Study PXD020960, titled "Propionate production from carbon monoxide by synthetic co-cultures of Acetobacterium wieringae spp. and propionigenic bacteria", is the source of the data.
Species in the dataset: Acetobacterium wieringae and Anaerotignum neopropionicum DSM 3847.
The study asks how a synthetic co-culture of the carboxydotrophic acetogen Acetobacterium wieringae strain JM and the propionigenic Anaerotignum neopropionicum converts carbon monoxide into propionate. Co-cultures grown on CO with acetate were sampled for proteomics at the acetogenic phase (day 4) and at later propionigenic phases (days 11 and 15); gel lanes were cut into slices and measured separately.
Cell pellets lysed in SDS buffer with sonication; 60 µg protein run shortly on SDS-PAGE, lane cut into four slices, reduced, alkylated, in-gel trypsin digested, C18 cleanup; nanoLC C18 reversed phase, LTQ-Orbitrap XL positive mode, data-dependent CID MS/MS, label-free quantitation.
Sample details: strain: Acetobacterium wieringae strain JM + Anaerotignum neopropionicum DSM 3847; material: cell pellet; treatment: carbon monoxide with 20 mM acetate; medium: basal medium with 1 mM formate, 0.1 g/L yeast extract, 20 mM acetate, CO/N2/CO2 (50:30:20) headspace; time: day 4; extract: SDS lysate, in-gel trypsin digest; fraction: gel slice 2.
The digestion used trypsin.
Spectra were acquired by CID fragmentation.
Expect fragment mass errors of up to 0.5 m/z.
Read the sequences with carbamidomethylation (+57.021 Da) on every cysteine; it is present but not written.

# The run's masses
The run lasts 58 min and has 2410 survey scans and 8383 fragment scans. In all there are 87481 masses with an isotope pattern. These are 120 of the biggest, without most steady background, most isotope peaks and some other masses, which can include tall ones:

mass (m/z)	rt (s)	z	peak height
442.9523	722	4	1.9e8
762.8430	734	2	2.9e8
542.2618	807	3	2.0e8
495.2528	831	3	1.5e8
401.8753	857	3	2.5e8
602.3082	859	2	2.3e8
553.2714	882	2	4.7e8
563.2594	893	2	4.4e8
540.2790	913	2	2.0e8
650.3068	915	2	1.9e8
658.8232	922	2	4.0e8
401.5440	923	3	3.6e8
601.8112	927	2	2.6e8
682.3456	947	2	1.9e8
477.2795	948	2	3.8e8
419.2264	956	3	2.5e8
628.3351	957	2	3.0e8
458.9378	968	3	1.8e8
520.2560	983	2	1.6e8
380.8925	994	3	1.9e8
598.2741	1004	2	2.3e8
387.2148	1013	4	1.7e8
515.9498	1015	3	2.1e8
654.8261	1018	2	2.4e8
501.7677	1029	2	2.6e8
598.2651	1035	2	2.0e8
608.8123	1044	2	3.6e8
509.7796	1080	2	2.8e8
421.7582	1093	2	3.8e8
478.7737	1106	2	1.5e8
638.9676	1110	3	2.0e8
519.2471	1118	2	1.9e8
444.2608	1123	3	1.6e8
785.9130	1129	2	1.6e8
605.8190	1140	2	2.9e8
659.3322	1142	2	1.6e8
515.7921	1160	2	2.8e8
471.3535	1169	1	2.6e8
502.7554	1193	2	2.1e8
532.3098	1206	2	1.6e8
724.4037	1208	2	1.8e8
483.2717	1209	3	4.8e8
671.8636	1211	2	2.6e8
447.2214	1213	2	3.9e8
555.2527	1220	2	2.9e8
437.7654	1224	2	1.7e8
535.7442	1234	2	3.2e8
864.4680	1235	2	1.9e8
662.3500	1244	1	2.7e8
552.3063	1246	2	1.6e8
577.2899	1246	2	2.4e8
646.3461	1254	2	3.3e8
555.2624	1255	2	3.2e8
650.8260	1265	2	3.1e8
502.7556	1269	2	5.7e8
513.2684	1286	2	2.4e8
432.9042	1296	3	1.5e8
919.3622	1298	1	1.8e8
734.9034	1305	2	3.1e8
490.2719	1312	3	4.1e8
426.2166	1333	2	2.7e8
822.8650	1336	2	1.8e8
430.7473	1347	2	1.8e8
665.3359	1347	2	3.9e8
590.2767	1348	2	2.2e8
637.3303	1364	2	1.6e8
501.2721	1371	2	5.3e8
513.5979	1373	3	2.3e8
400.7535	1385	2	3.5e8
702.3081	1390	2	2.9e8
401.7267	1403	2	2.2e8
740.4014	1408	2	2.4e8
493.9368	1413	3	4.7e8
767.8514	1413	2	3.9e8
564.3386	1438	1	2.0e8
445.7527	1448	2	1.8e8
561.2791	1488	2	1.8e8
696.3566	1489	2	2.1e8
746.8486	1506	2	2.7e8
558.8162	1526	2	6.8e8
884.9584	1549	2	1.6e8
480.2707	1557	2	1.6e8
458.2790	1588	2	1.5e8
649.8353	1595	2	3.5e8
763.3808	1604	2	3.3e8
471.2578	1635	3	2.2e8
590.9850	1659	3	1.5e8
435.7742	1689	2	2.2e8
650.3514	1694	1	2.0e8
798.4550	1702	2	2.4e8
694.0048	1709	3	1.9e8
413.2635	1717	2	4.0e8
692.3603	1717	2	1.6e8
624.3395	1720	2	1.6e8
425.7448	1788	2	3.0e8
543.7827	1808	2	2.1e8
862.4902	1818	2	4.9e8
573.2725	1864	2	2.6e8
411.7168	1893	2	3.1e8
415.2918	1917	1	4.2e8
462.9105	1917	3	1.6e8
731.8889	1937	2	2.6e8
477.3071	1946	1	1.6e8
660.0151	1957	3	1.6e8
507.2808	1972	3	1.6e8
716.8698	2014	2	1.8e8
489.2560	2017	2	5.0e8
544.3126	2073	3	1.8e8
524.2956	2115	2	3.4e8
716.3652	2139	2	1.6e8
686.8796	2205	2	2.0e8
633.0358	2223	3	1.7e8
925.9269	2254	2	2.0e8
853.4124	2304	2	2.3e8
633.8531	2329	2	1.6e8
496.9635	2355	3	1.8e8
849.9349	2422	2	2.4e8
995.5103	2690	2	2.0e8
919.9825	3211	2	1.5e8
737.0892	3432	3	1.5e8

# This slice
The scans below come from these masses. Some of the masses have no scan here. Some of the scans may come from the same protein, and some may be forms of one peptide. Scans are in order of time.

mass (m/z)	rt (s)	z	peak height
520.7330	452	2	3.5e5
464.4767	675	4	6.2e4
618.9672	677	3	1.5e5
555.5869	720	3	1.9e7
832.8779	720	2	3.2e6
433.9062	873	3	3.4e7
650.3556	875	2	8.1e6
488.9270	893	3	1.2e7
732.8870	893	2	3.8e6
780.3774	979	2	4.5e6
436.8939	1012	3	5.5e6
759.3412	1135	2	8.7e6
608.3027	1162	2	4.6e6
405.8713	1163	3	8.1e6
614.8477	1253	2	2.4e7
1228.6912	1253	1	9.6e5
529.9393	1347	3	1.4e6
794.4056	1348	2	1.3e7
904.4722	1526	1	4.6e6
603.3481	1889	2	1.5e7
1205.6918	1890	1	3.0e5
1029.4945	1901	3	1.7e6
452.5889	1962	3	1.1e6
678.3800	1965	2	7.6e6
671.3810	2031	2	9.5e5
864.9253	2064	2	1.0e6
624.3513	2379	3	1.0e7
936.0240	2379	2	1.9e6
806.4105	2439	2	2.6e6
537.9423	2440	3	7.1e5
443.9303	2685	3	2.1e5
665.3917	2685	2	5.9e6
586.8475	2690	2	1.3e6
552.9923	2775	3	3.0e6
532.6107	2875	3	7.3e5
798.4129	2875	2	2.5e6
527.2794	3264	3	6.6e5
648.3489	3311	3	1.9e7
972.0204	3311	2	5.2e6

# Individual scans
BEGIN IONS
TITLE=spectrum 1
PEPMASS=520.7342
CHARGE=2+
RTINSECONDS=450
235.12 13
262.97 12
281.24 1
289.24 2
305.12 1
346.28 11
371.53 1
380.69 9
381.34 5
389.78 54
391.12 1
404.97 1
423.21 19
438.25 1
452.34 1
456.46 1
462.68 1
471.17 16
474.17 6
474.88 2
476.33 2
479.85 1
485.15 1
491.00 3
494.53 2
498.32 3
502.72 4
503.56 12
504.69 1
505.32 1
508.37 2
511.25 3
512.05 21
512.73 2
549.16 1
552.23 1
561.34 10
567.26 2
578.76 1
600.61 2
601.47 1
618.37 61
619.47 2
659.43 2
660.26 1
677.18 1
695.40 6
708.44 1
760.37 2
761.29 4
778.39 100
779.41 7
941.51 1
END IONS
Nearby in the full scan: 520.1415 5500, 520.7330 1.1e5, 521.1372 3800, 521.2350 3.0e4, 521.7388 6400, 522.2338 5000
Best candidate: VYCGSQGNR
How sure: 99%
Protein: Acetate CoA-transferase YdiF (ydiF, A0A136WE04, Anaerotignum neopropionicum)
Matched peaks: 778.39 = y(7) | 618.37 = y(6) | 389.78 = y(7)²⁺ | 512.05 = precursor-H2O²⁺ | 423.21 = b(3) | 471.17 = y(8)²⁺ | 235.12 = a(2) | 346.28 = y(3) | 561.34 = y(5) | 380.69 = y(7)-H2O²⁺ | 779.41 = y(7) iso1 | 695.40 = b(6) | 474.17 = y(4) | 761.29 = y(7)-NH3 | 619.47 = y(6) iso1 | 567.26 = b(5) | 760.37 = y(7)-H2O

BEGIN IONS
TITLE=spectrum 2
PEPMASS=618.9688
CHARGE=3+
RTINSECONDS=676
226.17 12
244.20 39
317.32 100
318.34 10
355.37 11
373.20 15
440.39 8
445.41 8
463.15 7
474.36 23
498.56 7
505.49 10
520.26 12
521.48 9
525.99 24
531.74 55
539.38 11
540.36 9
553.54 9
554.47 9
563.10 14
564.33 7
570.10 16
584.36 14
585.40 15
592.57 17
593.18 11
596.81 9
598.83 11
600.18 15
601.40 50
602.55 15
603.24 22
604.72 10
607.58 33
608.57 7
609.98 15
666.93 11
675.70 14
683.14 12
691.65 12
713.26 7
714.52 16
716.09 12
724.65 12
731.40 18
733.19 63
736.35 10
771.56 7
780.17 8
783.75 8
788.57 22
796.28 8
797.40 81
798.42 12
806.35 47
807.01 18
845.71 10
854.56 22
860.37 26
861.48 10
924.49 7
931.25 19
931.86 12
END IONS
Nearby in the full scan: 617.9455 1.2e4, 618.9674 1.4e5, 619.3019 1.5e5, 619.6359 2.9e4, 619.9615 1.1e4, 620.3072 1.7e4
Best candidate: FDKNKYQAEQETEPK
How sure: 99%
Protein: Translation initiation factor IF-2 (infB, A0ABY6HJ70)
Matched peaks: 317.32 = b(5)²⁺ | 733.19 = y(12)²⁺ | 531.74 = y(13)³⁺ | 806.35 = b(13)²⁺ | 244.20 = y(2) | 860.37 = y(7) | 474.36 = y(4) | 603.24 = y(5) | 854.56 = y(14)²⁺ | 731.40 = y(6) | 373.20 = y(3) | 226.17 = y(2)-H2O | 861.48 = y(7) iso1 | 796.28 = b(6) | 713.26 = y(6)-H2O | 463.15 = b(7)²⁺ | 924.49 = b(7) | 498.56 = b(8)²⁺

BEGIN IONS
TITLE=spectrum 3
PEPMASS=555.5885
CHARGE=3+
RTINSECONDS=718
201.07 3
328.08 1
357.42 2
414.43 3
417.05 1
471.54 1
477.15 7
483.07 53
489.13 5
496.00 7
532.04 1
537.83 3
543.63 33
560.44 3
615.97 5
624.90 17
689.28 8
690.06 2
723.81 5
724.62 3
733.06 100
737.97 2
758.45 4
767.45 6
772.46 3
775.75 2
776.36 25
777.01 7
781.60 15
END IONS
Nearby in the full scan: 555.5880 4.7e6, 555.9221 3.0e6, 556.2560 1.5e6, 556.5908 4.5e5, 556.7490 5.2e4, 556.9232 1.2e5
Best candidate: LSSEEEYNSHNTVR
How sure: 99%
Protein: UDP-glucose 4-epimerase (FXB42_16070, A0A5D0WIC9)
Matched peaks: 733.06 = y(12)²⁺ | 483.07 = y(12)-H2O³⁺ | 776.36 = y(13)²⁺ | 624.90 = y(10)²⁺ | 689.28 = y(11)²⁺ | 496.00 = y(8)²⁺ | 767.45 = y(13)-H2O²⁺ | 615.97 = y(10)-H2O²⁺ | 723.81 = y(12)-H2O²⁺ | 560.44 = y(9)²⁺ | 414.43 = y(7)²⁺ | 201.07 = b(2)

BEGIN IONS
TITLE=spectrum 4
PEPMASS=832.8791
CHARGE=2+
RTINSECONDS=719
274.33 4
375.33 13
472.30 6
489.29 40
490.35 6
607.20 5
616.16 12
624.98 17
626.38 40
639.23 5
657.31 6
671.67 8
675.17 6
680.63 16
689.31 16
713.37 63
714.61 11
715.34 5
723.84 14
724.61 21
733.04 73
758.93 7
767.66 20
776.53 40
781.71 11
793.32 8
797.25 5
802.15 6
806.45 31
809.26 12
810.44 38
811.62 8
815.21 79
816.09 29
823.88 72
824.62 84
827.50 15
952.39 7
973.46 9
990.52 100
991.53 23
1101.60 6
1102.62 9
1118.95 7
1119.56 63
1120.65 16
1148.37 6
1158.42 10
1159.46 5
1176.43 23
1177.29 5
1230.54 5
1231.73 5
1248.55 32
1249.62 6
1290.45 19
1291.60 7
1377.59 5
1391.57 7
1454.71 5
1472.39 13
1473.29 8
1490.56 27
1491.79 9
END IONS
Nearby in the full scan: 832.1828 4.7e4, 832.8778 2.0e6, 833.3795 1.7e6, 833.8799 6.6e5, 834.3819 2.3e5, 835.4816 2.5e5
The same neutral mass as scan 3, in a different charge state and at about the same time. Recurring here: that scan's y(10)²⁺, y(11)²⁺, y(12)²⁺ and y(13)²⁺.
Best candidate: LSSEEEYNSHNTVR
How sure: 99%
Protein: UDP-glucose 4-epimerase (FXB42_16070, A0A5D0WIC9)
Matched peaks: 990.52 = y(8) | 733.04 = y(12)²⁺ | 823.88 = precursor-H2O²⁺ | 713.37 = y(6) | 1119.56 = y(9) | 489.29 = y(4) | 776.53 = y(13)²⁺ | 626.38 = y(5) | 1248.55 = y(10) | 1490.56 = b(13) | 1176.43 = b(10) | 991.53 = y(8) iso1 | 1290.45 = b(11) | 624.98 = y(10)²⁺ | 1120.65 = y(9) iso1 | 689.31 = y(11)²⁺ | 827.50 = y(7) | 723.84 = y(12)-H2O²⁺ | 375.33 = y(3) | 1158.42 = b(10)-H2O | 973.46 = y(8)-NH3 | 952.39 = b(8) | 1391.57 = b(12) | 1291.60 = b(11) iso1 | 1101.60 = y(9)-H2O | 675.17 = b(6) | 1249.62 = y(10) iso1 | 472.30 = y(4)-NH3 | 657.31 = b(6)-H2O | 490.35 = y(4) iso1 | 1177.29 = b(10) iso1 | 1230.54 = y(10)-H2O | 1377.59 = y(11) | 274.33 = y(2)

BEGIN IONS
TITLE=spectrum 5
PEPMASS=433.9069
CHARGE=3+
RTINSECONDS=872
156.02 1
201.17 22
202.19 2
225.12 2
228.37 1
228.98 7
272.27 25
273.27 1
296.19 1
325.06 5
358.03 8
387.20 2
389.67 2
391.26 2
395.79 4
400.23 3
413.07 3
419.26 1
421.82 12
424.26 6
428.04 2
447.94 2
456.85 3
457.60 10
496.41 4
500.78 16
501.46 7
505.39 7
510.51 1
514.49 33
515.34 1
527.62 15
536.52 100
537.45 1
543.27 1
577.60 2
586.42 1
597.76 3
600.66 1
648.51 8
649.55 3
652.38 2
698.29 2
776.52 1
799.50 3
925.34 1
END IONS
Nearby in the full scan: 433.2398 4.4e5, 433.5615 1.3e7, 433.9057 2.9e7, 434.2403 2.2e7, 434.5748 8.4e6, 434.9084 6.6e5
Best candidate: DIASHKPGVFTK
How sure: 99%
Protein: Acetate CoA-transferase YdiF (ydiF, A0A136WE04, Anaerotignum neopropionicum)
Matched peaks: 536.52 = y(10)²⁺ | 272.27 = a(3) | 201.17 = a(2) | 500.78 = y(9)²⁺ | 527.62 = y(10)-H2O²⁺ or y(10)-NH3²⁺ | 457.60 = y(8)²⁺ | 648.51 = y(6) | 358.03 = y(10)³⁺ | 228.98 = b(2) | 325.06 = y(6)²⁺ | 649.55 = y(6) iso1 | 428.04 = precursor-H2O³⁺ | 577.60 = b(11)²⁺ | 652.38 = b(6)

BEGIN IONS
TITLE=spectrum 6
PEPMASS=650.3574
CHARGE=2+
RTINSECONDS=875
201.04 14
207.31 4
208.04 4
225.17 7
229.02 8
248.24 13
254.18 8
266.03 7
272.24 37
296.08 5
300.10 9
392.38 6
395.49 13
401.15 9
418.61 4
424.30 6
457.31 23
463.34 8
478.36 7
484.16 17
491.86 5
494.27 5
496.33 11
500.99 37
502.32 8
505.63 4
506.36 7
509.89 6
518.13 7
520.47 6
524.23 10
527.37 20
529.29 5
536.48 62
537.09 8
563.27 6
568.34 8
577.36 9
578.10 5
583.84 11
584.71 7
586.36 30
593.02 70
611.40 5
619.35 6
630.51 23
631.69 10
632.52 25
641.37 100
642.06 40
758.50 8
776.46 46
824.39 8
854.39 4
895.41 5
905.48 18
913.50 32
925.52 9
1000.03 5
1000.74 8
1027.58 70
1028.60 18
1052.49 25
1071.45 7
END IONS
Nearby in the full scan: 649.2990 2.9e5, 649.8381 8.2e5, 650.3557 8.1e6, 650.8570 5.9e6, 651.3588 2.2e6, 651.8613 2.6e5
The same neutral mass as scan 5, at another charge and at about the same time. Shared peaks include that scan's b(2), b(11)²⁺, y(8)²⁺, y(9)²⁺ and y(10)²⁺.
Best candidate: DIASHKPGVFTK
How sure: 99%
Protein: Acetate CoA-transferase YdiF (ydiF, A0A136WE04, Anaerotignum neopropionicum)
Matched peaks: 641.37 = precursor-H2O²⁺ | 593.02 = y(11)²⁺ | 536.48 = y(10)²⁺ | 776.46 = y(7) | 500.99 = y(9)²⁺ | 272.24 = a(3) | 913.50 = y(8) | 1052.49 = b(10) | 457.31 = y(8)²⁺ | 905.48 = b(9) | 201.04 = a(2) | 248.24 = y(2) | 496.33 = a(5) | 583.84 = y(11)-H2O²⁺ | 524.23 = b(5) | 300.10 = b(3) | 577.36 = b(11)²⁺ | 1000.74 = y(9) | 758.50 = y(7)-H2O | 229.02 = b(2) | 506.36 = b(5)-H2O | 494.27 = y(4)

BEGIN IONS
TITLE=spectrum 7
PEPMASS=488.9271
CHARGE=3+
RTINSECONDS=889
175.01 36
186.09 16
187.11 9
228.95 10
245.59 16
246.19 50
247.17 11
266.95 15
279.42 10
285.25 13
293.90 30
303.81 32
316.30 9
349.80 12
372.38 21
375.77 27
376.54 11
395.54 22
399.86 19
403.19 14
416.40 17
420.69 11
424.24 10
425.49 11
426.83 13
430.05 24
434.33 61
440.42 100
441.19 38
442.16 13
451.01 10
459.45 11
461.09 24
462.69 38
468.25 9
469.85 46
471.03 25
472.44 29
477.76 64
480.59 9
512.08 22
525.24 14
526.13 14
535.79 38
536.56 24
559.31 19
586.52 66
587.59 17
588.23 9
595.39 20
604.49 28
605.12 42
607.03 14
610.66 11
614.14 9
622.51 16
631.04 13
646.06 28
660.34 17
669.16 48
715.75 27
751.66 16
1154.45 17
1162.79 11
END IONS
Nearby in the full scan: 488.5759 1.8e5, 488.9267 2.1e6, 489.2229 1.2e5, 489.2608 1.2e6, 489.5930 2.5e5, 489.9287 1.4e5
Best candidate: GAEHFAHEGLLKR
How sure: 99%
Protein: Acetate CoA-transferase YdiF (ydiF, A0A136WE04, Anaerotignum neopropionicum)
Matched peaks: 440.42 = b(8)²⁺ | 586.52 = y(5) | 669.16 = y(11)²⁺ | 535.79 = y(9)²⁺ | 462.69 = y(8)²⁺ | 175.01 = y(1) | 646.06 = b(12)²⁺ | 604.49 = y(10)²⁺ | 375.77 = b(7)²⁺ | 715.75 = y(6) | 587.59 = y(5) iso1 | 416.40 = y(3) | 426.83 = y(7)²⁺ | 1162.79 = b(11)

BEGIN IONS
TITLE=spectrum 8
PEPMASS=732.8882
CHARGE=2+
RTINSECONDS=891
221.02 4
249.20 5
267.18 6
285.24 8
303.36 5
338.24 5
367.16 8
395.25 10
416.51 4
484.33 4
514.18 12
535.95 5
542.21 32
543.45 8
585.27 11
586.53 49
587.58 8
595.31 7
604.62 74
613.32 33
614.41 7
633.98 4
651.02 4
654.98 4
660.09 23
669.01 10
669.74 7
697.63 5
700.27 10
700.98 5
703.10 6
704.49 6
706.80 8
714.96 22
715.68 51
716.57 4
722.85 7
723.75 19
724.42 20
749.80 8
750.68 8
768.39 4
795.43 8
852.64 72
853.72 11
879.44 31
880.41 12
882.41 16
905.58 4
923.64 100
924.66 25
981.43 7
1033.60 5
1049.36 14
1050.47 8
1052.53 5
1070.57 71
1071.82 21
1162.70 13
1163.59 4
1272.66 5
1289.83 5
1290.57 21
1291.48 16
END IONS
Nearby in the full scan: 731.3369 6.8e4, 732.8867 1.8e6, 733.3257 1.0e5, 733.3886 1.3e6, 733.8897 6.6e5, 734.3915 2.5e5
Same neutral mass as scan 7, at another charge and at about the same time. Shared peaks include scan 7's b(11), y(3), y(5), y(6), y(9)²⁺, y(10)²⁺ and y(11)²⁺.
Best candidate: GAEHFAHEGLLKR
How sure: 99%
Protein: Acetate CoA-transferase YdiF (ydiF, A0A136WE04, Anaerotignum neopropionicum)
Matched peaks: 923.64 = y(8) | 604.62 = y(10)²⁺ | 852.64 = y(7) | 1070.57 = y(9) | 715.68 = y(6) | 586.53 = y(5) | 613.32 = b(6) | 542.21 = b(5) | 879.44 = b(8) | 924.66 = y(8) iso1 | 660.09 = y(11)-H2O²⁺ | 1290.57 = b(12) | 723.75 = precursor-H2O²⁺ | 1291.48 = b(12) iso1 | 1049.36 = b(10) | 1162.70 = b(11) | 514.18 = a(5) | 880.41 = b(8) iso1 | 853.72 = y(7) iso1 | 585.27 = a(6) | 395.25 = b(4) | 669.01 = y(11)²⁺ | 285.24 = y(2)-H2O | 587.58 = y(5) iso1 | 367.16 = a(4) | 1050.47 = b(10) iso1 | 595.31 = b(6)-H2O | 614.41 = b(6) iso1 | 704.49 = y(12)²⁺ | 697.63 = y(6)-H2O | 1272.66 = b(12)-H2O | 535.95 = y(9)²⁺ | 303.36 = y(2) | 1052.53 = y(9)-H2O | 1163.59 = b(11) iso1 | 416.51 = y(3) | 905.58 = y(8)-H2O | 716.57 = y(6) iso1

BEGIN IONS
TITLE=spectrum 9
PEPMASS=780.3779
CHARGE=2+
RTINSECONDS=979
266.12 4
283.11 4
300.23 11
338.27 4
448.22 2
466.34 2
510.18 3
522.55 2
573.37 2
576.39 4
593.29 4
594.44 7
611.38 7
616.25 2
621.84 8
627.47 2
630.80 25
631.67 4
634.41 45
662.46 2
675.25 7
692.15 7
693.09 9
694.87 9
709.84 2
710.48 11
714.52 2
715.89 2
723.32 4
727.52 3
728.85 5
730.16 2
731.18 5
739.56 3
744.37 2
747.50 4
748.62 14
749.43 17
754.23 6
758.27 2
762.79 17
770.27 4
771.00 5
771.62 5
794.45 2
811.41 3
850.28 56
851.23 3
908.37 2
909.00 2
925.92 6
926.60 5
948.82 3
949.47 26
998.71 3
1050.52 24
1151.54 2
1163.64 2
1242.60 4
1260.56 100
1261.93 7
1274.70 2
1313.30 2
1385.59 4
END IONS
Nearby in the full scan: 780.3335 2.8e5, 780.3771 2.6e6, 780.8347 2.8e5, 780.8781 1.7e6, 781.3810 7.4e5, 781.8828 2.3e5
Best candidate: NGQPLTVTDPNM(+15.99)TR
How sure: 99%
Protein: UDP-glucose 4-epimerase (FXB42_16070, A0A5D0WIC9)
Matched peaks: 1260.56 = y(11) | 850.28 = y(7) | 634.41 = y(5) | 949.47 = y(8) | 630.80 = y(11)²⁺ | 1050.52 = y(9) | 749.43 = y(6) | 710.48 = b(7) | 300.23 = b(3) | 694.87 = y(12)²⁺ | 621.84 = y(11)-H2O²⁺ | 594.44 = b(6)-NH3 | 611.38 = b(6) | 926.60 = b(9) | 771.62 = precursor-H2O²⁺ | 593.29 = b(6)-H2O | 283.11 = b(3)-NH3 | 1242.60 = y(11)-H2O | 1385.59 = b(13) | 851.23 = y(7) iso1 | 811.41 = b(8) | 466.34 = y(8)-H2O²⁺ | 1163.64 = y(10) | 794.45 = b(8)-NH3

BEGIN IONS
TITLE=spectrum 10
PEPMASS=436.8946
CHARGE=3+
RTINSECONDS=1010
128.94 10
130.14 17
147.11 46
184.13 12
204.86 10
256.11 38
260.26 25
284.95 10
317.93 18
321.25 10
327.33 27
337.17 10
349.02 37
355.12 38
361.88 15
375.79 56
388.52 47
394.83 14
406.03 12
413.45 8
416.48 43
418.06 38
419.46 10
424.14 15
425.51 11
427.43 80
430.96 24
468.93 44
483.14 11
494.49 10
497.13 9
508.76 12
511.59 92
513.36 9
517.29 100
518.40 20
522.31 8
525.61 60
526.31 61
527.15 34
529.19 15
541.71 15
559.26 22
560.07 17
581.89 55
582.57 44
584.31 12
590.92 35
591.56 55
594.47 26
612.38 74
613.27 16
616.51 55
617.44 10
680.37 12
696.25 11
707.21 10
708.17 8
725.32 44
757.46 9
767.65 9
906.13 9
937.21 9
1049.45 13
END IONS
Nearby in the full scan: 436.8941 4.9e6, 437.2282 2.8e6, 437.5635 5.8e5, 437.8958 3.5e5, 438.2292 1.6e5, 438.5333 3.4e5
Relative to scan 7, the neutral mass is about 156.10 Da lighter. Recurring here: that scan's b(7)²⁺. Moved by the same mass, divided by the ion's charge: scan 7's y(3) to 260.26 (y(2) here), y(6) to 559.26 (y(5) here), y(7)²⁺ to 349.02 (y(6)²⁺ here), y(10)²⁺ to 526.31 (y(9)²⁺ here), y(11)²⁺ to 590.92 (y(10)²⁺ here).
Best candidate: GAEHFAHEGLLK
How sure: 99%
Protein: Acetate CoA-transferase YdiF (ydiF, A0A136WE04, Anaerotignum neopropionicum)
Matched peaks: 526.31 = y(9)²⁺ | 525.61 = b(10)²⁺ | 375.79 = b(7)²⁺ | 581.89 = b(11)²⁺ | 147.11 = y(1) | 468.93 = b(9)²⁺ | 418.06 = y(11)³⁺ | 349.02 = y(6)²⁺ | 590.92 = y(10)²⁺ | 260.26 = y(2) | 559.26 = y(5) | 1049.45 = b(10) | 696.25 = y(6) | 128.94 = b(2) | 413.45 = y(4)-NH3

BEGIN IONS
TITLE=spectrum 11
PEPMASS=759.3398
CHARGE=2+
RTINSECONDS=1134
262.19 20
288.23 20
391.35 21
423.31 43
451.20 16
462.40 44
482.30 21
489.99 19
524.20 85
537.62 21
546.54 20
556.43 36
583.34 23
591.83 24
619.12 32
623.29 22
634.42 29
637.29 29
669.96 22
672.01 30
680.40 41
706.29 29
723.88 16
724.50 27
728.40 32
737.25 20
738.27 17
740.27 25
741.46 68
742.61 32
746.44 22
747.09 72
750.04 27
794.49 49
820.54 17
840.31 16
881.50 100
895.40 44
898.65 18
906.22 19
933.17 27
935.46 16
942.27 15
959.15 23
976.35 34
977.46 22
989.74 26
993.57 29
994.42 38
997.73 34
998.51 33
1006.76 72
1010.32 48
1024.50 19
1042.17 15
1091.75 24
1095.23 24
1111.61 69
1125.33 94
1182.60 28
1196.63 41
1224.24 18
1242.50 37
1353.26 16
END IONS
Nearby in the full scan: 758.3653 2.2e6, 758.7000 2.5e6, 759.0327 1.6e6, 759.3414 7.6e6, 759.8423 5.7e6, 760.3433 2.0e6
Best candidate: GTYADESGNVTFEK
How sure: 99%
Protein: Acetate CoA-transferase YdiF (ydiF, A0A136WE04, Anaerotignum neopropionicum)
Matched peaks: 881.50 = y(8) | 1125.33 = y(10) | 524.20 = y(4) | 794.49 = y(7) | 1010.32 = y(9) | 895.40 = b(9) | 423.31 = y(3) | 680.40 = y(12)²⁺ | 1196.63 = y(11) | 994.42 = b(10) | 1242.50 = b(12) | 976.35 = b(10)-H2O | 619.12 = b(6)-H2O | 993.57 = y(9)-NH3 | 706.29 = b(7)-H2O | 637.29 = b(6) | 724.50 = b(7) | 623.29 = y(5) | 737.25 = y(6)

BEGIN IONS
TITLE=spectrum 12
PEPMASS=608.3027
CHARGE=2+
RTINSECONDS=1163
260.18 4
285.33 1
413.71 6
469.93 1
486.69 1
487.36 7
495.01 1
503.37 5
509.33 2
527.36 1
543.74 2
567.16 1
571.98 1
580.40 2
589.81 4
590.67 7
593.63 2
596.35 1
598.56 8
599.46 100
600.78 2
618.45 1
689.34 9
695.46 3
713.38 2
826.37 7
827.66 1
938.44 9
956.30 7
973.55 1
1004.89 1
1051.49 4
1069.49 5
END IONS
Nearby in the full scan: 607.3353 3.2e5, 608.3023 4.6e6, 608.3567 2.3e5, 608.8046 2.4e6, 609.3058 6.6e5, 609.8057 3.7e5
Best candidate: ELFHADNEIK
How sure: 99%
Protein: UDP-glucose 4-epimerase (FXB42_16070, A0A5D0WIC9)
Matched peaks: 599.46 = precursor-H2O²⁺ | 689.34 = y(6) | 938.44 = b(8)-H2O | 598.56 = b(5) | 956.30 = b(8) | 826.37 = y(7) | 487.36 = y(8)²⁺ | 413.71 = y(7)²⁺ | 503.37 = y(4) | 1051.49 = b(9)-H2O | 260.18 = y(2) | 695.46 = b(6)-H2O | 713.38 = b(6) | 543.74 = y(9)²⁺

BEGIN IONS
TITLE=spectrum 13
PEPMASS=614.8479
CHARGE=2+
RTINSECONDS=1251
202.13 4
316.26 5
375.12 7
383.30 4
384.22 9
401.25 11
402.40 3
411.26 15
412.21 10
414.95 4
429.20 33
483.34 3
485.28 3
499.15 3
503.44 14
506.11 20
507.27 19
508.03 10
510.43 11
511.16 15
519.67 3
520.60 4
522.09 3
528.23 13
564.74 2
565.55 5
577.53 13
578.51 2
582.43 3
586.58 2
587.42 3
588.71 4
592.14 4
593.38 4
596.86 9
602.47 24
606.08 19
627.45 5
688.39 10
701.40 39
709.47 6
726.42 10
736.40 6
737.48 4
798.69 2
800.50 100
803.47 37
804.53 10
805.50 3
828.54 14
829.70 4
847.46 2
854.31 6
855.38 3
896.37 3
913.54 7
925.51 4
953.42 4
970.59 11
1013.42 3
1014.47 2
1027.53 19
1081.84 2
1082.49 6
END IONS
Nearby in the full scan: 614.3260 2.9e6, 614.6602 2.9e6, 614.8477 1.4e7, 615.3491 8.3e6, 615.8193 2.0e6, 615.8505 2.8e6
Best candidate: NSGGIVVVQVEK
How sure: 99%
Protein: Acetate CoA-transferase YdiF (ydiF, A0A136WE04, Anaerotignum neopropionicum)
Matched peaks: 800.50 = y(7) | 701.40 = y(6) | 429.20 = b(5) | 602.47 = y(5) | 1027.53 = y(10) | 606.08 = precursor-H2O²⁺ | 511.16 = b(6)-NH3 | 411.26 = b(5)-H2O | 503.44 = y(4) | 528.23 = b(6) | 970.59 = y(9) | 401.25 = a(5) | 726.42 = b(8) | 375.12 = y(3) | 913.54 = y(8) | 1082.49 = b(11) | 709.47 = b(8)-NH3 | 316.26 = b(4) | 627.45 = b(7) | 202.13 = b(2) | 925.51 = a(10) | 485.28 = y(4)-H2O

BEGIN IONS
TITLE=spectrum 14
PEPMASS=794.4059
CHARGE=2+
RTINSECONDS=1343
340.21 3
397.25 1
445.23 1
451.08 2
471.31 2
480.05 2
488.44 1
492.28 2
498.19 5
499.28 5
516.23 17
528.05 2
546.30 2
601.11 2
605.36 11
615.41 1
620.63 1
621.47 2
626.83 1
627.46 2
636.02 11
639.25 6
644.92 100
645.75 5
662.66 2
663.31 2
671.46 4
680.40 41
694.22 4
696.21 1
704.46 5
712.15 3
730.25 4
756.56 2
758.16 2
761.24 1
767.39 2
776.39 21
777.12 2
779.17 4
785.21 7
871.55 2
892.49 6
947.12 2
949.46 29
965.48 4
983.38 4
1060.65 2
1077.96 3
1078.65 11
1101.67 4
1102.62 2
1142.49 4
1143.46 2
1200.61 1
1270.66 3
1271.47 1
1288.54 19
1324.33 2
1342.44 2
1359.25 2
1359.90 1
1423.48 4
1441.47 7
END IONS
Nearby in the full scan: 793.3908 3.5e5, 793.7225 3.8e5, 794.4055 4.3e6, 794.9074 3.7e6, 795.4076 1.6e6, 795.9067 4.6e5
Best candidate: EVAPLEGTSVCQAVK
How sure: 99%
Protein: Acetate CoA-transferase YdiF (ydiF, A0A136WE04, Anaerotignum neopropionicum)
Matched peaks: 644.92 = y(12)²⁺ | 680.40 = y(13)²⁺ | 949.46 = y(9) | 1288.54 = y(12) | 605.36 = y(5) | 636.02 = y(12)-H2O²⁺ | 1078.65 = y(10) | 639.25 = b(6) | 892.49 = y(8) | 704.46 = y(6) | 983.38 = b(10) | 965.48 = b(10)-H2O | 1270.66 = y(12)-H2O | 445.23 = y(4)

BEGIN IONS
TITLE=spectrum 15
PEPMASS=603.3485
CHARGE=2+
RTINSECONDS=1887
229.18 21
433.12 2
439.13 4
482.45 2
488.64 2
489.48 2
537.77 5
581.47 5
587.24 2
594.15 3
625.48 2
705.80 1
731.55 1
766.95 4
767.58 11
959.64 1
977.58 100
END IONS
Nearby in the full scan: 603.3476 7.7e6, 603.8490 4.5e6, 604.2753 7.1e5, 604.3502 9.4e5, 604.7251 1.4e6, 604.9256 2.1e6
Best candidate: RPEVVGEPLPL
How sure: 99%
Protein: Acetate CoA-transferase YdiF (ydiF, A0A136WE04, Anaerotignum neopropionicum)
Matched peaks: 977.58 = b(9) | 229.18 = y(2) | 767.58 = b(7) | 581.47 = b(5) | 439.13 = y(4) | 433.12 = b(8)²⁺ | 959.64 = b(9)-H2O

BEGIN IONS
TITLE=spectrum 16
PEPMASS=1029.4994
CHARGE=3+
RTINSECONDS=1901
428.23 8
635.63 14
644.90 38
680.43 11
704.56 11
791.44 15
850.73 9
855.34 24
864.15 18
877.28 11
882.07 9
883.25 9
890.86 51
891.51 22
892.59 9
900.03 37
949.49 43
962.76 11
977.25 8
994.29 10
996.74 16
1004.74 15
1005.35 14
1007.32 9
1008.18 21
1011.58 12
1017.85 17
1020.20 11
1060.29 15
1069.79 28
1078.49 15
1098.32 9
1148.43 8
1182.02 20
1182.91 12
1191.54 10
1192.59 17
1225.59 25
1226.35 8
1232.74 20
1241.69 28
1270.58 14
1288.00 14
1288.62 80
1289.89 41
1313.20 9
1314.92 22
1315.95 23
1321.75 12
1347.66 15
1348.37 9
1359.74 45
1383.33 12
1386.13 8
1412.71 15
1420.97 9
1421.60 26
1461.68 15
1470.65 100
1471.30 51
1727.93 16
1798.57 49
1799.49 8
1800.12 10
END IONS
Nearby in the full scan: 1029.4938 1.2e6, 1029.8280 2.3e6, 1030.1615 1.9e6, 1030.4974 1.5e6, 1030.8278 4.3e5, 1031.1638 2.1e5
Against scan 14, the neutral mass is about 1498.68 Da heavier. The peaks in common include scan 14's y(6), y(9), y(10), y(12), y(12)²⁺ and y(13)²⁺.
Best candidate: GTYADESGNVTFEKEVAPLEGTSVCQAVK
How sure: 99%
Protein: Acetate CoA-transferase YdiF (ydiF, A0A136WE04, Anaerotignum neopropionicum)
Matched peaks: 1470.65 = b(28)²⁺ | 1288.62 = y(12) | 890.86 = b(17)-H2O²⁺ | 1798.57 = b(17) | 1359.74 = y(13) | 949.49 = y(9) | 1289.89 = y(24)²⁺ | 644.90 = y(12)²⁺ | 900.03 = b(17)²⁺ | 1069.79 = b(20)²⁺ | 1241.69 = b(24)²⁺ | 1421.60 = b(27)²⁺ | 1225.59 = y(23)²⁺ or b(12)-NH3 | 855.34 = b(16)-H2O²⁺ | 1232.74 = b(24)-H2O²⁺ | 1182.02 = y(22)²⁺ | 996.74 = y(18)²⁺ | 1727.93 = b(16) | 1461.68 = b(28)-H2O²⁺ | 791.44 = y(7) | 1078.49 = y(10) | 1347.66 = y(25)²⁺ | 1270.58 = y(12)-H2O | 1005.35 = b(19)²⁺ | 1383.33 = y(26)²⁺ | 1321.75 = b(25)²⁺ | 877.28 = b(9)-H2O | 680.43 = y(13)²⁺ | 704.56 = y(6) | 1191.54 = y(11) | 994.29 = b(10) | 1098.32 = b(21)²⁺ | 428.23 = y(4)-NH3 | 1799.49 = b(17) iso1 | 1148.43 = b(22)²⁺ | 1386.13 = b(26)²⁺

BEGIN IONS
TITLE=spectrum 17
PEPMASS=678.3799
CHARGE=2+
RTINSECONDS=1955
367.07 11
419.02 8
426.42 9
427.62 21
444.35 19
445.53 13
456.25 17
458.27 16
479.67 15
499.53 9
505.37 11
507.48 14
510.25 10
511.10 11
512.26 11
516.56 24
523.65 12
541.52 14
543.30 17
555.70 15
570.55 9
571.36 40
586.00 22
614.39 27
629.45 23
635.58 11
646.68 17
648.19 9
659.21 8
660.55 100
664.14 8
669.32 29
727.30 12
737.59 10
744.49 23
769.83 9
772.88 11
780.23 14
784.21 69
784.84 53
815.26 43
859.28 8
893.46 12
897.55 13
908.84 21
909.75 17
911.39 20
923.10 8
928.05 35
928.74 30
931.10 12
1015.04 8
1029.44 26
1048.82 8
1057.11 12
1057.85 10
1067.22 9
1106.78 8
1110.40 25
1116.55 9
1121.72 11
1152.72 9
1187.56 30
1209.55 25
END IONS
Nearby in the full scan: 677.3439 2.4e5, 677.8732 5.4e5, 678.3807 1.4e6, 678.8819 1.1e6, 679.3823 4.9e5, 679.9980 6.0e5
Best candidate: APASTIADLAQAVK
How sure: 99%
Protein: UDP-glucose 4-epimerase (FXB42_16070, A0A5D0WIC9)
Matched peaks: 815.26 = y(8) | 928.74 = y(9) | 1187.56 = y(12) | 669.32 = precursor-H2O²⁺ | 1029.44 = y(10) | 1209.55 = b(13) | 1110.40 = b(12) | 744.49 = y(7) | 629.45 = y(6) | 911.39 = b(10) | 727.30 = b(8) | 893.46 = b(10)-H2O | 1116.55 = y(11)

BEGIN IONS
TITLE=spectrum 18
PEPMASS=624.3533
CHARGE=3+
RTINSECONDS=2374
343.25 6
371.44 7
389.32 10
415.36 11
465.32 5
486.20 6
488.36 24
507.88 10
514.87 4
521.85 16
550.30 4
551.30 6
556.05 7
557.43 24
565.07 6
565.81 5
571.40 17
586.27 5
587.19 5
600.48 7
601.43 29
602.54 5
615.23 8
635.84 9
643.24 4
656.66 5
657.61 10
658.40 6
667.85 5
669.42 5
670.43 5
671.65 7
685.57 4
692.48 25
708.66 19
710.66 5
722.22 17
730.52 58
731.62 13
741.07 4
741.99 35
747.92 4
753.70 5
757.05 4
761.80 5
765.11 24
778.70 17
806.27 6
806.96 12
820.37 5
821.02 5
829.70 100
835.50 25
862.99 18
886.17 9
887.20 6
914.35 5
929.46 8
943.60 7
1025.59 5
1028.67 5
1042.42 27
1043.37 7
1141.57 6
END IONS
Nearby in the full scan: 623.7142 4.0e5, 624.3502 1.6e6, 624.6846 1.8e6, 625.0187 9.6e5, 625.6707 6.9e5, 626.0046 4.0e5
Best candidate: VNEITKEDIVELVEIK
How sure: 99%
Protein: Acetate CoA-transferase YdiF (ydiF, A0A136WE04, Anaerotignum neopropionicum)
Matched peaks: 829.70 = y(14)²⁺ or y(7) | 730.52 = y(6) | 741.99 = b(13)²⁺ | 601.43 = y(5) | 692.48 = b(12)²⁺ | 765.11 = y(13)²⁺ | 488.36 = y(4) | 557.43 = b(5) | 708.66 = y(12)²⁺ | 862.99 = b(15)²⁺ | 571.40 = b(10)²⁺ | 521.85 = b(9)²⁺ | 731.62 = y(6) iso1 | 415.36 = y(7)²⁺ | 389.32 = y(3) | 635.84 = b(11)²⁺ | 929.46 = b(8) | 343.25 = b(3) | 1141.57 = b(10) | 602.54 = y(5) iso1 | 1025.59 = b(9)-NH3 | 465.32 = b(8)²⁺ | 685.57 = b(6)

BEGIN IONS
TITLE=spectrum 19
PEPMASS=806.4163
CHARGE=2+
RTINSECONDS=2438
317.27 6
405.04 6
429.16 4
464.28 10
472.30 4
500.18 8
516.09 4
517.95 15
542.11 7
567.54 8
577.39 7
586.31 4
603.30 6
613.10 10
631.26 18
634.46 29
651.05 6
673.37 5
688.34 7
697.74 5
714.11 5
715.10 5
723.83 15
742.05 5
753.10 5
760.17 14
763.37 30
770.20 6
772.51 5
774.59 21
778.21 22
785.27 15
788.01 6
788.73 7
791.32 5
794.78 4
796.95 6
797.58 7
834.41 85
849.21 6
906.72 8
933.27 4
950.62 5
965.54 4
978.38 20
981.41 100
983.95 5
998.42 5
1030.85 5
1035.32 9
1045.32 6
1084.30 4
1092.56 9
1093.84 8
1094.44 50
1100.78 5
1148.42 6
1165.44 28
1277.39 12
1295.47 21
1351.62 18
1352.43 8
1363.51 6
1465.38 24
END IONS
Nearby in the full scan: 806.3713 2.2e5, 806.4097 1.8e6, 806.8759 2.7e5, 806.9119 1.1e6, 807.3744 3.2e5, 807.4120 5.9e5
Best candidate: LM(+15.99)DAALFAEGLM(+15.99)GLK
How sure: 90%
Protein: Acetate CoA-transferase YdiF (ydiF, A0A136WE04, Anaerotignum neopropionicum)
Matched peaks: 981.41 = y(9) | 834.41 = y(8) | 1094.44 = y(10) | 763.37 = y(7) | 634.46 = y(6) | 1165.44 = y(11) | 1465.38 = b(14) | 778.21 = b(7) | 1295.47 = b(12) | 978.38 = b(9) | 1351.62 = y(13) | 631.26 = b(6) | 517.95 = b(5) | 760.17 = b(7)-H2O | 1277.39 = b(12)-H2O | 613.10 = b(6)-H2O | 464.28 = y(4) | 1035.32 = b(10) | 500.18 = b(5)-H2O | 577.39 = y(5) | 317.27 = y(3) | 603.30 = a(6) | 849.21 = b(8) | 429.16 = b(4)-H2O

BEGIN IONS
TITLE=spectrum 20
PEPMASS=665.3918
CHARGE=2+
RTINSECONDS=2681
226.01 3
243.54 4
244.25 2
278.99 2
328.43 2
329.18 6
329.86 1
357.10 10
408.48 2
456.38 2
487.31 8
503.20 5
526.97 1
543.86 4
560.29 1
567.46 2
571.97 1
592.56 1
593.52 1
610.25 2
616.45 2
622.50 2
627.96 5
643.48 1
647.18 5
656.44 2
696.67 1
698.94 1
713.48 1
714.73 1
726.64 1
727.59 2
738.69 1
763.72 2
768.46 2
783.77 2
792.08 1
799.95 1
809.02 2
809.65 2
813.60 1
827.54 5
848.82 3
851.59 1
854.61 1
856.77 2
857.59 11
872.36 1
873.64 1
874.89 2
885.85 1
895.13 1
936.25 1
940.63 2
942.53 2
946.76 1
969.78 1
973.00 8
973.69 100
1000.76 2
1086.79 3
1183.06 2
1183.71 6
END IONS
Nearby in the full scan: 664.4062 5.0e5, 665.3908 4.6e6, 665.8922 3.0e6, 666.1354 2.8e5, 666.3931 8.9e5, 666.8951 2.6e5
Best candidate: GSVIPLFIDQIK
How sure: 99%
Protein: UDP-glucose 4-epimerase (FXB42_16070, A0A5D0WIC9)
Matched peaks: 973.69 = y(8) | 357.10 = b(4) | 487.31 = y(8)²⁺ | 329.18 = a(4) | 1183.71 = b(11) | 503.20 = y(4) | 627.96 = y(11)-H2O²⁺ | 827.54 = b(8) | 543.86 = y(9)²⁺ | 226.01 = b(3)-H2O | 1086.79 = y(9) | 656.44 = precursor-H2O²⁺ | 809.65 = b(8)-H2O

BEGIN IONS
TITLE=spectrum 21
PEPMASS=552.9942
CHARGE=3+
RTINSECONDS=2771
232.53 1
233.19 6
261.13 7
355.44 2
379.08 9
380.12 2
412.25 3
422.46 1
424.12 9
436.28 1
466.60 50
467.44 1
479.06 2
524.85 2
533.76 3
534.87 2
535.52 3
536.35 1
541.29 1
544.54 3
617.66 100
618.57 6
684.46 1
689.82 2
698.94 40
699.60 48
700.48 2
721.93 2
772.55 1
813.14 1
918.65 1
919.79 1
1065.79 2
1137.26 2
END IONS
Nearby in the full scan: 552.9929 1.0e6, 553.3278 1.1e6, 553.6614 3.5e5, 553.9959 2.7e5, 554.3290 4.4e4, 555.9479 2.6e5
Best candidate: LFYPAFPIHVALIR
How sure: 80%
Protein: Acetate CoA-transferase YdiF (ydiF, A0A136WE04, Anaerotignum neopropionicum), if the peptide is right
Matched peaks: 617.66 = y(11)²⁺ | 466.60 = y(12)³⁺ or b(8)-H2O²⁺ | 698.94 = y(12)²⁺ | 424.12 = b(3) | 261.13 = b(2) | 233.19 = a(2) | 533.76 = y(9)²⁺ | 412.25 = y(11)³⁺ | 1065.79 = y(9) | 689.82 = y(12)-H2O²⁺ | 918.65 = y(8)

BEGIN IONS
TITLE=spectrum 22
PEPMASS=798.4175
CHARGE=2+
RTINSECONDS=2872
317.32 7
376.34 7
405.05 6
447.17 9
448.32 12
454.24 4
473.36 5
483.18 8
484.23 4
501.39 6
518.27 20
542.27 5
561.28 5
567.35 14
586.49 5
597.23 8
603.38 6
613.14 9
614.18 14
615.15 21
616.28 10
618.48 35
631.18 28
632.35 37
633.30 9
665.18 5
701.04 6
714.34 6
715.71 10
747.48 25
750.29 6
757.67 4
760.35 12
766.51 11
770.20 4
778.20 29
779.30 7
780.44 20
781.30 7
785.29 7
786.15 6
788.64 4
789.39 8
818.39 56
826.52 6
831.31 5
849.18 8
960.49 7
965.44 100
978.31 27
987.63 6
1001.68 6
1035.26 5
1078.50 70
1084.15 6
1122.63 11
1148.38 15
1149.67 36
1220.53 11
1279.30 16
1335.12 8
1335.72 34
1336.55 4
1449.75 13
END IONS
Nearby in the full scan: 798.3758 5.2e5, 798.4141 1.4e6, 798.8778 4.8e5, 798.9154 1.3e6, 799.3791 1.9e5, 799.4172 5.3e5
Compared with scan 19, this peptide measures about 16.00 Da lighter. Recurring here: scan 19's b(5), b(6), b(7), b(8), b(9), b(10) and y(3). Moved by the same mass: that scan's b(12) to 1279.30, b(14) to 1449.75, y(4) to 448.32, y(5) to 561.28, y(6) to 618.48.
Best candidate: LM(+15.99)DAALFAEGLMGLK
How sure: 99%
Protein: Acetate CoA-transferase YdiF (ydiF, A0A136WE04, Anaerotignum neopropionicum)
Matched peaks: 965.44 = y(9) | 1078.50 = y(10) | 818.39 = y(8) | 1149.67 = y(11) | 618.48 = y(6) | 1335.72 = y(13) | 778.20 = b(7) | 631.18 = b(6) | 978.31 = b(9) | 747.48 = y(7) | 518.27 = b(5) | 1279.30 = b(12) | 1148.38 = b(11) | 1449.75 = b(14) | 448.32 = y(4) | 760.35 = b(7)-H2O | 1220.53 = y(12) | 447.17 = b(4) | 613.14 = b(6)-H2O | 849.18 = b(8) | 789.39 = precursor-H2O²⁺ | 483.18 = y(9)²⁺ | 779.30 = b(7) iso1 | 960.49 = b(9)-H2O | 317.32 = y(3) | 376.34 = b(3) | 750.29 = a(7) | 603.38 = a(6) | 1035.26 = b(10) | 831.31 = b(8)-H2O | 561.28 = y(5)

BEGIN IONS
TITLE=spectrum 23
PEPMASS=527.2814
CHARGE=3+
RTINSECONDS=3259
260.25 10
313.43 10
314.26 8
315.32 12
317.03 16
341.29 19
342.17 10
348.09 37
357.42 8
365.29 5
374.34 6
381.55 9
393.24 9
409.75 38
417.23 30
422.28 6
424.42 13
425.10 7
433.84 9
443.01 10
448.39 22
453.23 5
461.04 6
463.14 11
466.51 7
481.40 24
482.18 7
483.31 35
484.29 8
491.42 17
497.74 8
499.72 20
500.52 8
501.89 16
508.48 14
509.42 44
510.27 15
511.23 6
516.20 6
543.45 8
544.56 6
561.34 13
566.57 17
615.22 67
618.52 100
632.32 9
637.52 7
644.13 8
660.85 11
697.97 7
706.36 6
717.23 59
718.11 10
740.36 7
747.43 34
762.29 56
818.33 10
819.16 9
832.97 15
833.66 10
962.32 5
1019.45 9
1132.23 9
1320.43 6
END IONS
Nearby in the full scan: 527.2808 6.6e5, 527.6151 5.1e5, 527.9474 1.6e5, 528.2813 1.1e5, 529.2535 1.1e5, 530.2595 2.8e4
Against scan 22, the neutral mass is about 16.00 Da lighter. Shared peaks include that scan's y(3), y(4), y(5), y(6), y(7), y(8) and y(9)²⁺. Moved by the same mass: that scan's b(6) to 615.22, b(7) to 762.29, b(9) to 962.32, b(10) to 1019.45.
Best candidate: LMDAALFAEGLMGLK
How sure: 99%
Protein: Acetate CoA-transferase YdiF (ydiF, A0A136WE04, Anaerotignum neopropionicum)
Matched peaks: 618.52 = y(6) | 615.22 = b(6) | 717.23 = b(14)²⁺ | 762.29 = b(7) | 409.75 = y(8)²⁺ | 483.31 = y(9)²⁺ | 747.43 = y(7) | 417.23 = b(8)²⁺ | 448.39 = y(4) | 566.57 = b(11)²⁺ or y(11)-H2O²⁺ | 317.03 = y(3) | 561.34 = y(5) | 660.85 = b(13)²⁺ | 818.33 = y(8) | 260.25 = y(2) | 1019.45 = b(10) | 632.32 = b(12)²⁺ | 381.55 = b(7)²⁺ | 374.34 = y(7)²⁺ | 1320.43 = b(13) | 962.32 = b(9) | 365.29 = y(7)-H2O²⁺

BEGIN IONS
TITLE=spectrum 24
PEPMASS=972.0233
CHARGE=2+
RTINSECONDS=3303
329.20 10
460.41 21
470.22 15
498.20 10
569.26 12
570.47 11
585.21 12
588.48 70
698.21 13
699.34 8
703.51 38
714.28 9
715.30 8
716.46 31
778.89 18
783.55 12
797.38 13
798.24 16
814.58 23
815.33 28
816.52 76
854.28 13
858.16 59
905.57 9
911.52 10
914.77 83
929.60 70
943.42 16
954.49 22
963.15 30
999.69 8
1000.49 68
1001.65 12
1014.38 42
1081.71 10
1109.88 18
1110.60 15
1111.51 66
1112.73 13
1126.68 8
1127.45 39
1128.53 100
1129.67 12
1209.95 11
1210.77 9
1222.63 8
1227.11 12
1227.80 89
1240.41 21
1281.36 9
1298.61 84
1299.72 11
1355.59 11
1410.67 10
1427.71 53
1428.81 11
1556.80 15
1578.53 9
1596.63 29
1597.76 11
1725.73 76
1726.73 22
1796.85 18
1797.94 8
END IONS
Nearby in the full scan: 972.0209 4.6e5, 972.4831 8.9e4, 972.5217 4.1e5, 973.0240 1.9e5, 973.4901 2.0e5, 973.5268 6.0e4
Best candidate: DLSAEEAVQAIIDKLEAK
How sure: 99%
Protein: Electron transfer flavoprotein small subunit (acrB_2, A0A136WBL4, Anaerotignum neopropionicum)
Matched peaks: 1128.53 = y(10) | 1227.80 = y(11) | 1298.61 = y(12) | 914.77 = y(17)²⁺ | 1725.73 = b(16) | 816.52 = y(7) | 929.60 = y(8) | 588.48 = y(5) | 1000.49 = y(9) | 858.16 = y(16)²⁺ | 1427.71 = y(13) | 1014.38 = b(10) | 1127.45 = b(11) | 703.51 = y(6) | 716.46 = b(7) | 963.15 = precursor-H2O²⁺ | 1596.63 = b(15) | 815.33 = b(8) | 814.58 = y(15)²⁺ | 1726.73 = b(16) iso1 | 460.41 = y(4) | 1240.41 = b(12) | 1796.85 = b(17) | 778.89 = y(14)²⁺ | 943.42 = b(9) | 1556.80 = y(14) | 1110.60 = y(10)-H2O or b(11)-NH3 | 797.38 = b(8)-H2O | 698.21 = b(7)-H2O | 1129.67 = y(10) iso1 | 1001.65 = y(9) iso1 | 1428.81 = y(13) iso1 | 1299.72 = y(12) iso1 | 1355.59 = b(13) | 1597.76 = b(15) iso1 | 329.20 = y(3)-H2O | 911.52 = y(8)-H2O | 1410.67 = y(13)-NH3 | 498.20 = b(5)-H2O | 714.28 = y(13)²⁺ | 905.57 = y(17)-H2O²⁺ | 1222.63 = b(12)-H2O | 699.34 = b(7)-H2O iso1 | 1797.94 = b(17) iso1

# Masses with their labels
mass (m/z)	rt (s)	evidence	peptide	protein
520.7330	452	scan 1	VYCGSQGNR	ydiF
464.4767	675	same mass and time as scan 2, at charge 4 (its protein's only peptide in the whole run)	FDKNKYQAEQETEPK	infB (rests on one peptide)
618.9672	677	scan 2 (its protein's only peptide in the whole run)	FDKNKYQAEQETEPK	infB (rests on one peptide)
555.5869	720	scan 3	LSSEEEYNSHNTVR	UDP-glucose 4-epimerase (A0A5D0WIC9)
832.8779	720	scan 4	LSSEEEYNSHNTVR	UDP-glucose 4-epimerase (A0A5D0WIC9)
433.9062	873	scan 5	DIASHKPGVFTK	ydiF
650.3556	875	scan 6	DIASHKPGVFTK	ydiF
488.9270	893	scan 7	GAEHFAHEGLLKR	ydiF
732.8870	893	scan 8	GAEHFAHEGLLKR	ydiF
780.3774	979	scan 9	NGQPLTVTDPNM(+15.99)TR	UDP-glucose 4-epimerase (A0A5D0WIC9)
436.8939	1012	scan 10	GAEHFAHEGLLK	ydiF
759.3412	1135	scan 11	GTYADESGNVTFEK	ydiF
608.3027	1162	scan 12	ELFHADNEIK	UDP-glucose 4-epimerase (A0A5D0WIC9)
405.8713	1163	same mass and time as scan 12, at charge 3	ELFHADNEIK	UDP-glucose 4-epimerase (A0A5D0WIC9)
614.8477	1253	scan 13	NSGGIVVVQVEK	ydiF
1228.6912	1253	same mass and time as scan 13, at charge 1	NSGGIVVVQVEK	ydiF
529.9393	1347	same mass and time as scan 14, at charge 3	EVAPLEGTSVCQAVK	ydiF
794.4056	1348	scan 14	EVAPLEGTSVCQAVK	ydiF
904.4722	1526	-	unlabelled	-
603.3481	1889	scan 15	RPEVVGEPLPL	ydiF
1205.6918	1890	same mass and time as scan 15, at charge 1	RPEVVGEPLPL	ydiF
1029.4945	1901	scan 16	GTYADESGNVTFEKEVAPLEGTSVCQAVK	ydiF
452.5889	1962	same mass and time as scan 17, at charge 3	APASTIADLAQAVK	UDP-glucose 4-epimerase (A0A5D0WIC9)
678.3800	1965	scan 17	APASTIADLAQAVK	UDP-glucose 4-epimerase (A0A5D0WIC9)
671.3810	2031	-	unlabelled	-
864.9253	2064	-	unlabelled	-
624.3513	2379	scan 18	VNEITKEDIVELVEIK	ydiF
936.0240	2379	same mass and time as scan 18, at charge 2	VNEITKEDIVELVEIK	ydiF
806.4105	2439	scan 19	LM(+15.99)DAALFAEGLM(+15.99)GLK	ydiF
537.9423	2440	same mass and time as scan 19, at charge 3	LM(+15.99)DAALFAEGLM(+15.99)GLK	ydiF
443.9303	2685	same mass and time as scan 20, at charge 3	GSVIPLFIDQIK	UDP-glucose 4-epimerase (A0A5D0WIC9)
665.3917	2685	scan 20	GSVIPLFIDQIK	UDP-glucose 4-epimerase (A0A5D0WIC9)
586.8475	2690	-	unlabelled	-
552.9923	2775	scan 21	LFYPAFPIHVALIR (uncertain)	ydiF, if the peptide is right
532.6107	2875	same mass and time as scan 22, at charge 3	LM(+15.99)DAALFAEGLMGLK	ydiF
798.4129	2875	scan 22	LM(+15.99)DAALFAEGLMGLK	ydiF
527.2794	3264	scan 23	LMDAALFAEGLMGLK	ydiF
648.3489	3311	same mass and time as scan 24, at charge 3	DLSAEEAVQAIIDKLEAK	Electron transfer flavoprotein small subunit (A0A136WBL4)
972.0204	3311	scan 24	DLSAEEAVQAIIDKLEAK	Electron transfer flavoprotein small subunit (A0A136WBL4)

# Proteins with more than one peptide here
- Scans 1, 5, 6, 7, 8, 10, 11, 13, 14, 15, 16, 18, 19, 22 and 23: 11 peptides of Acetate CoA-transferase YdiF (ydiF, A0A136WE04, Anaerotignum neopropionicum). These scans cover residues 56-64, 68-80, 117-128, 144-159, 178-218, 266-276 and 506-520 of its 524 residues. Scan 21 may belong here too.
- Scans 3, 4, 9, 12, 17 and 20: 5 peptides of UDP-glucose 4-epimerase (FXB42_16070, A0A5D0WIC9). These scans cover residues 172-197, 226-249 and 301-314 of its 340 residues.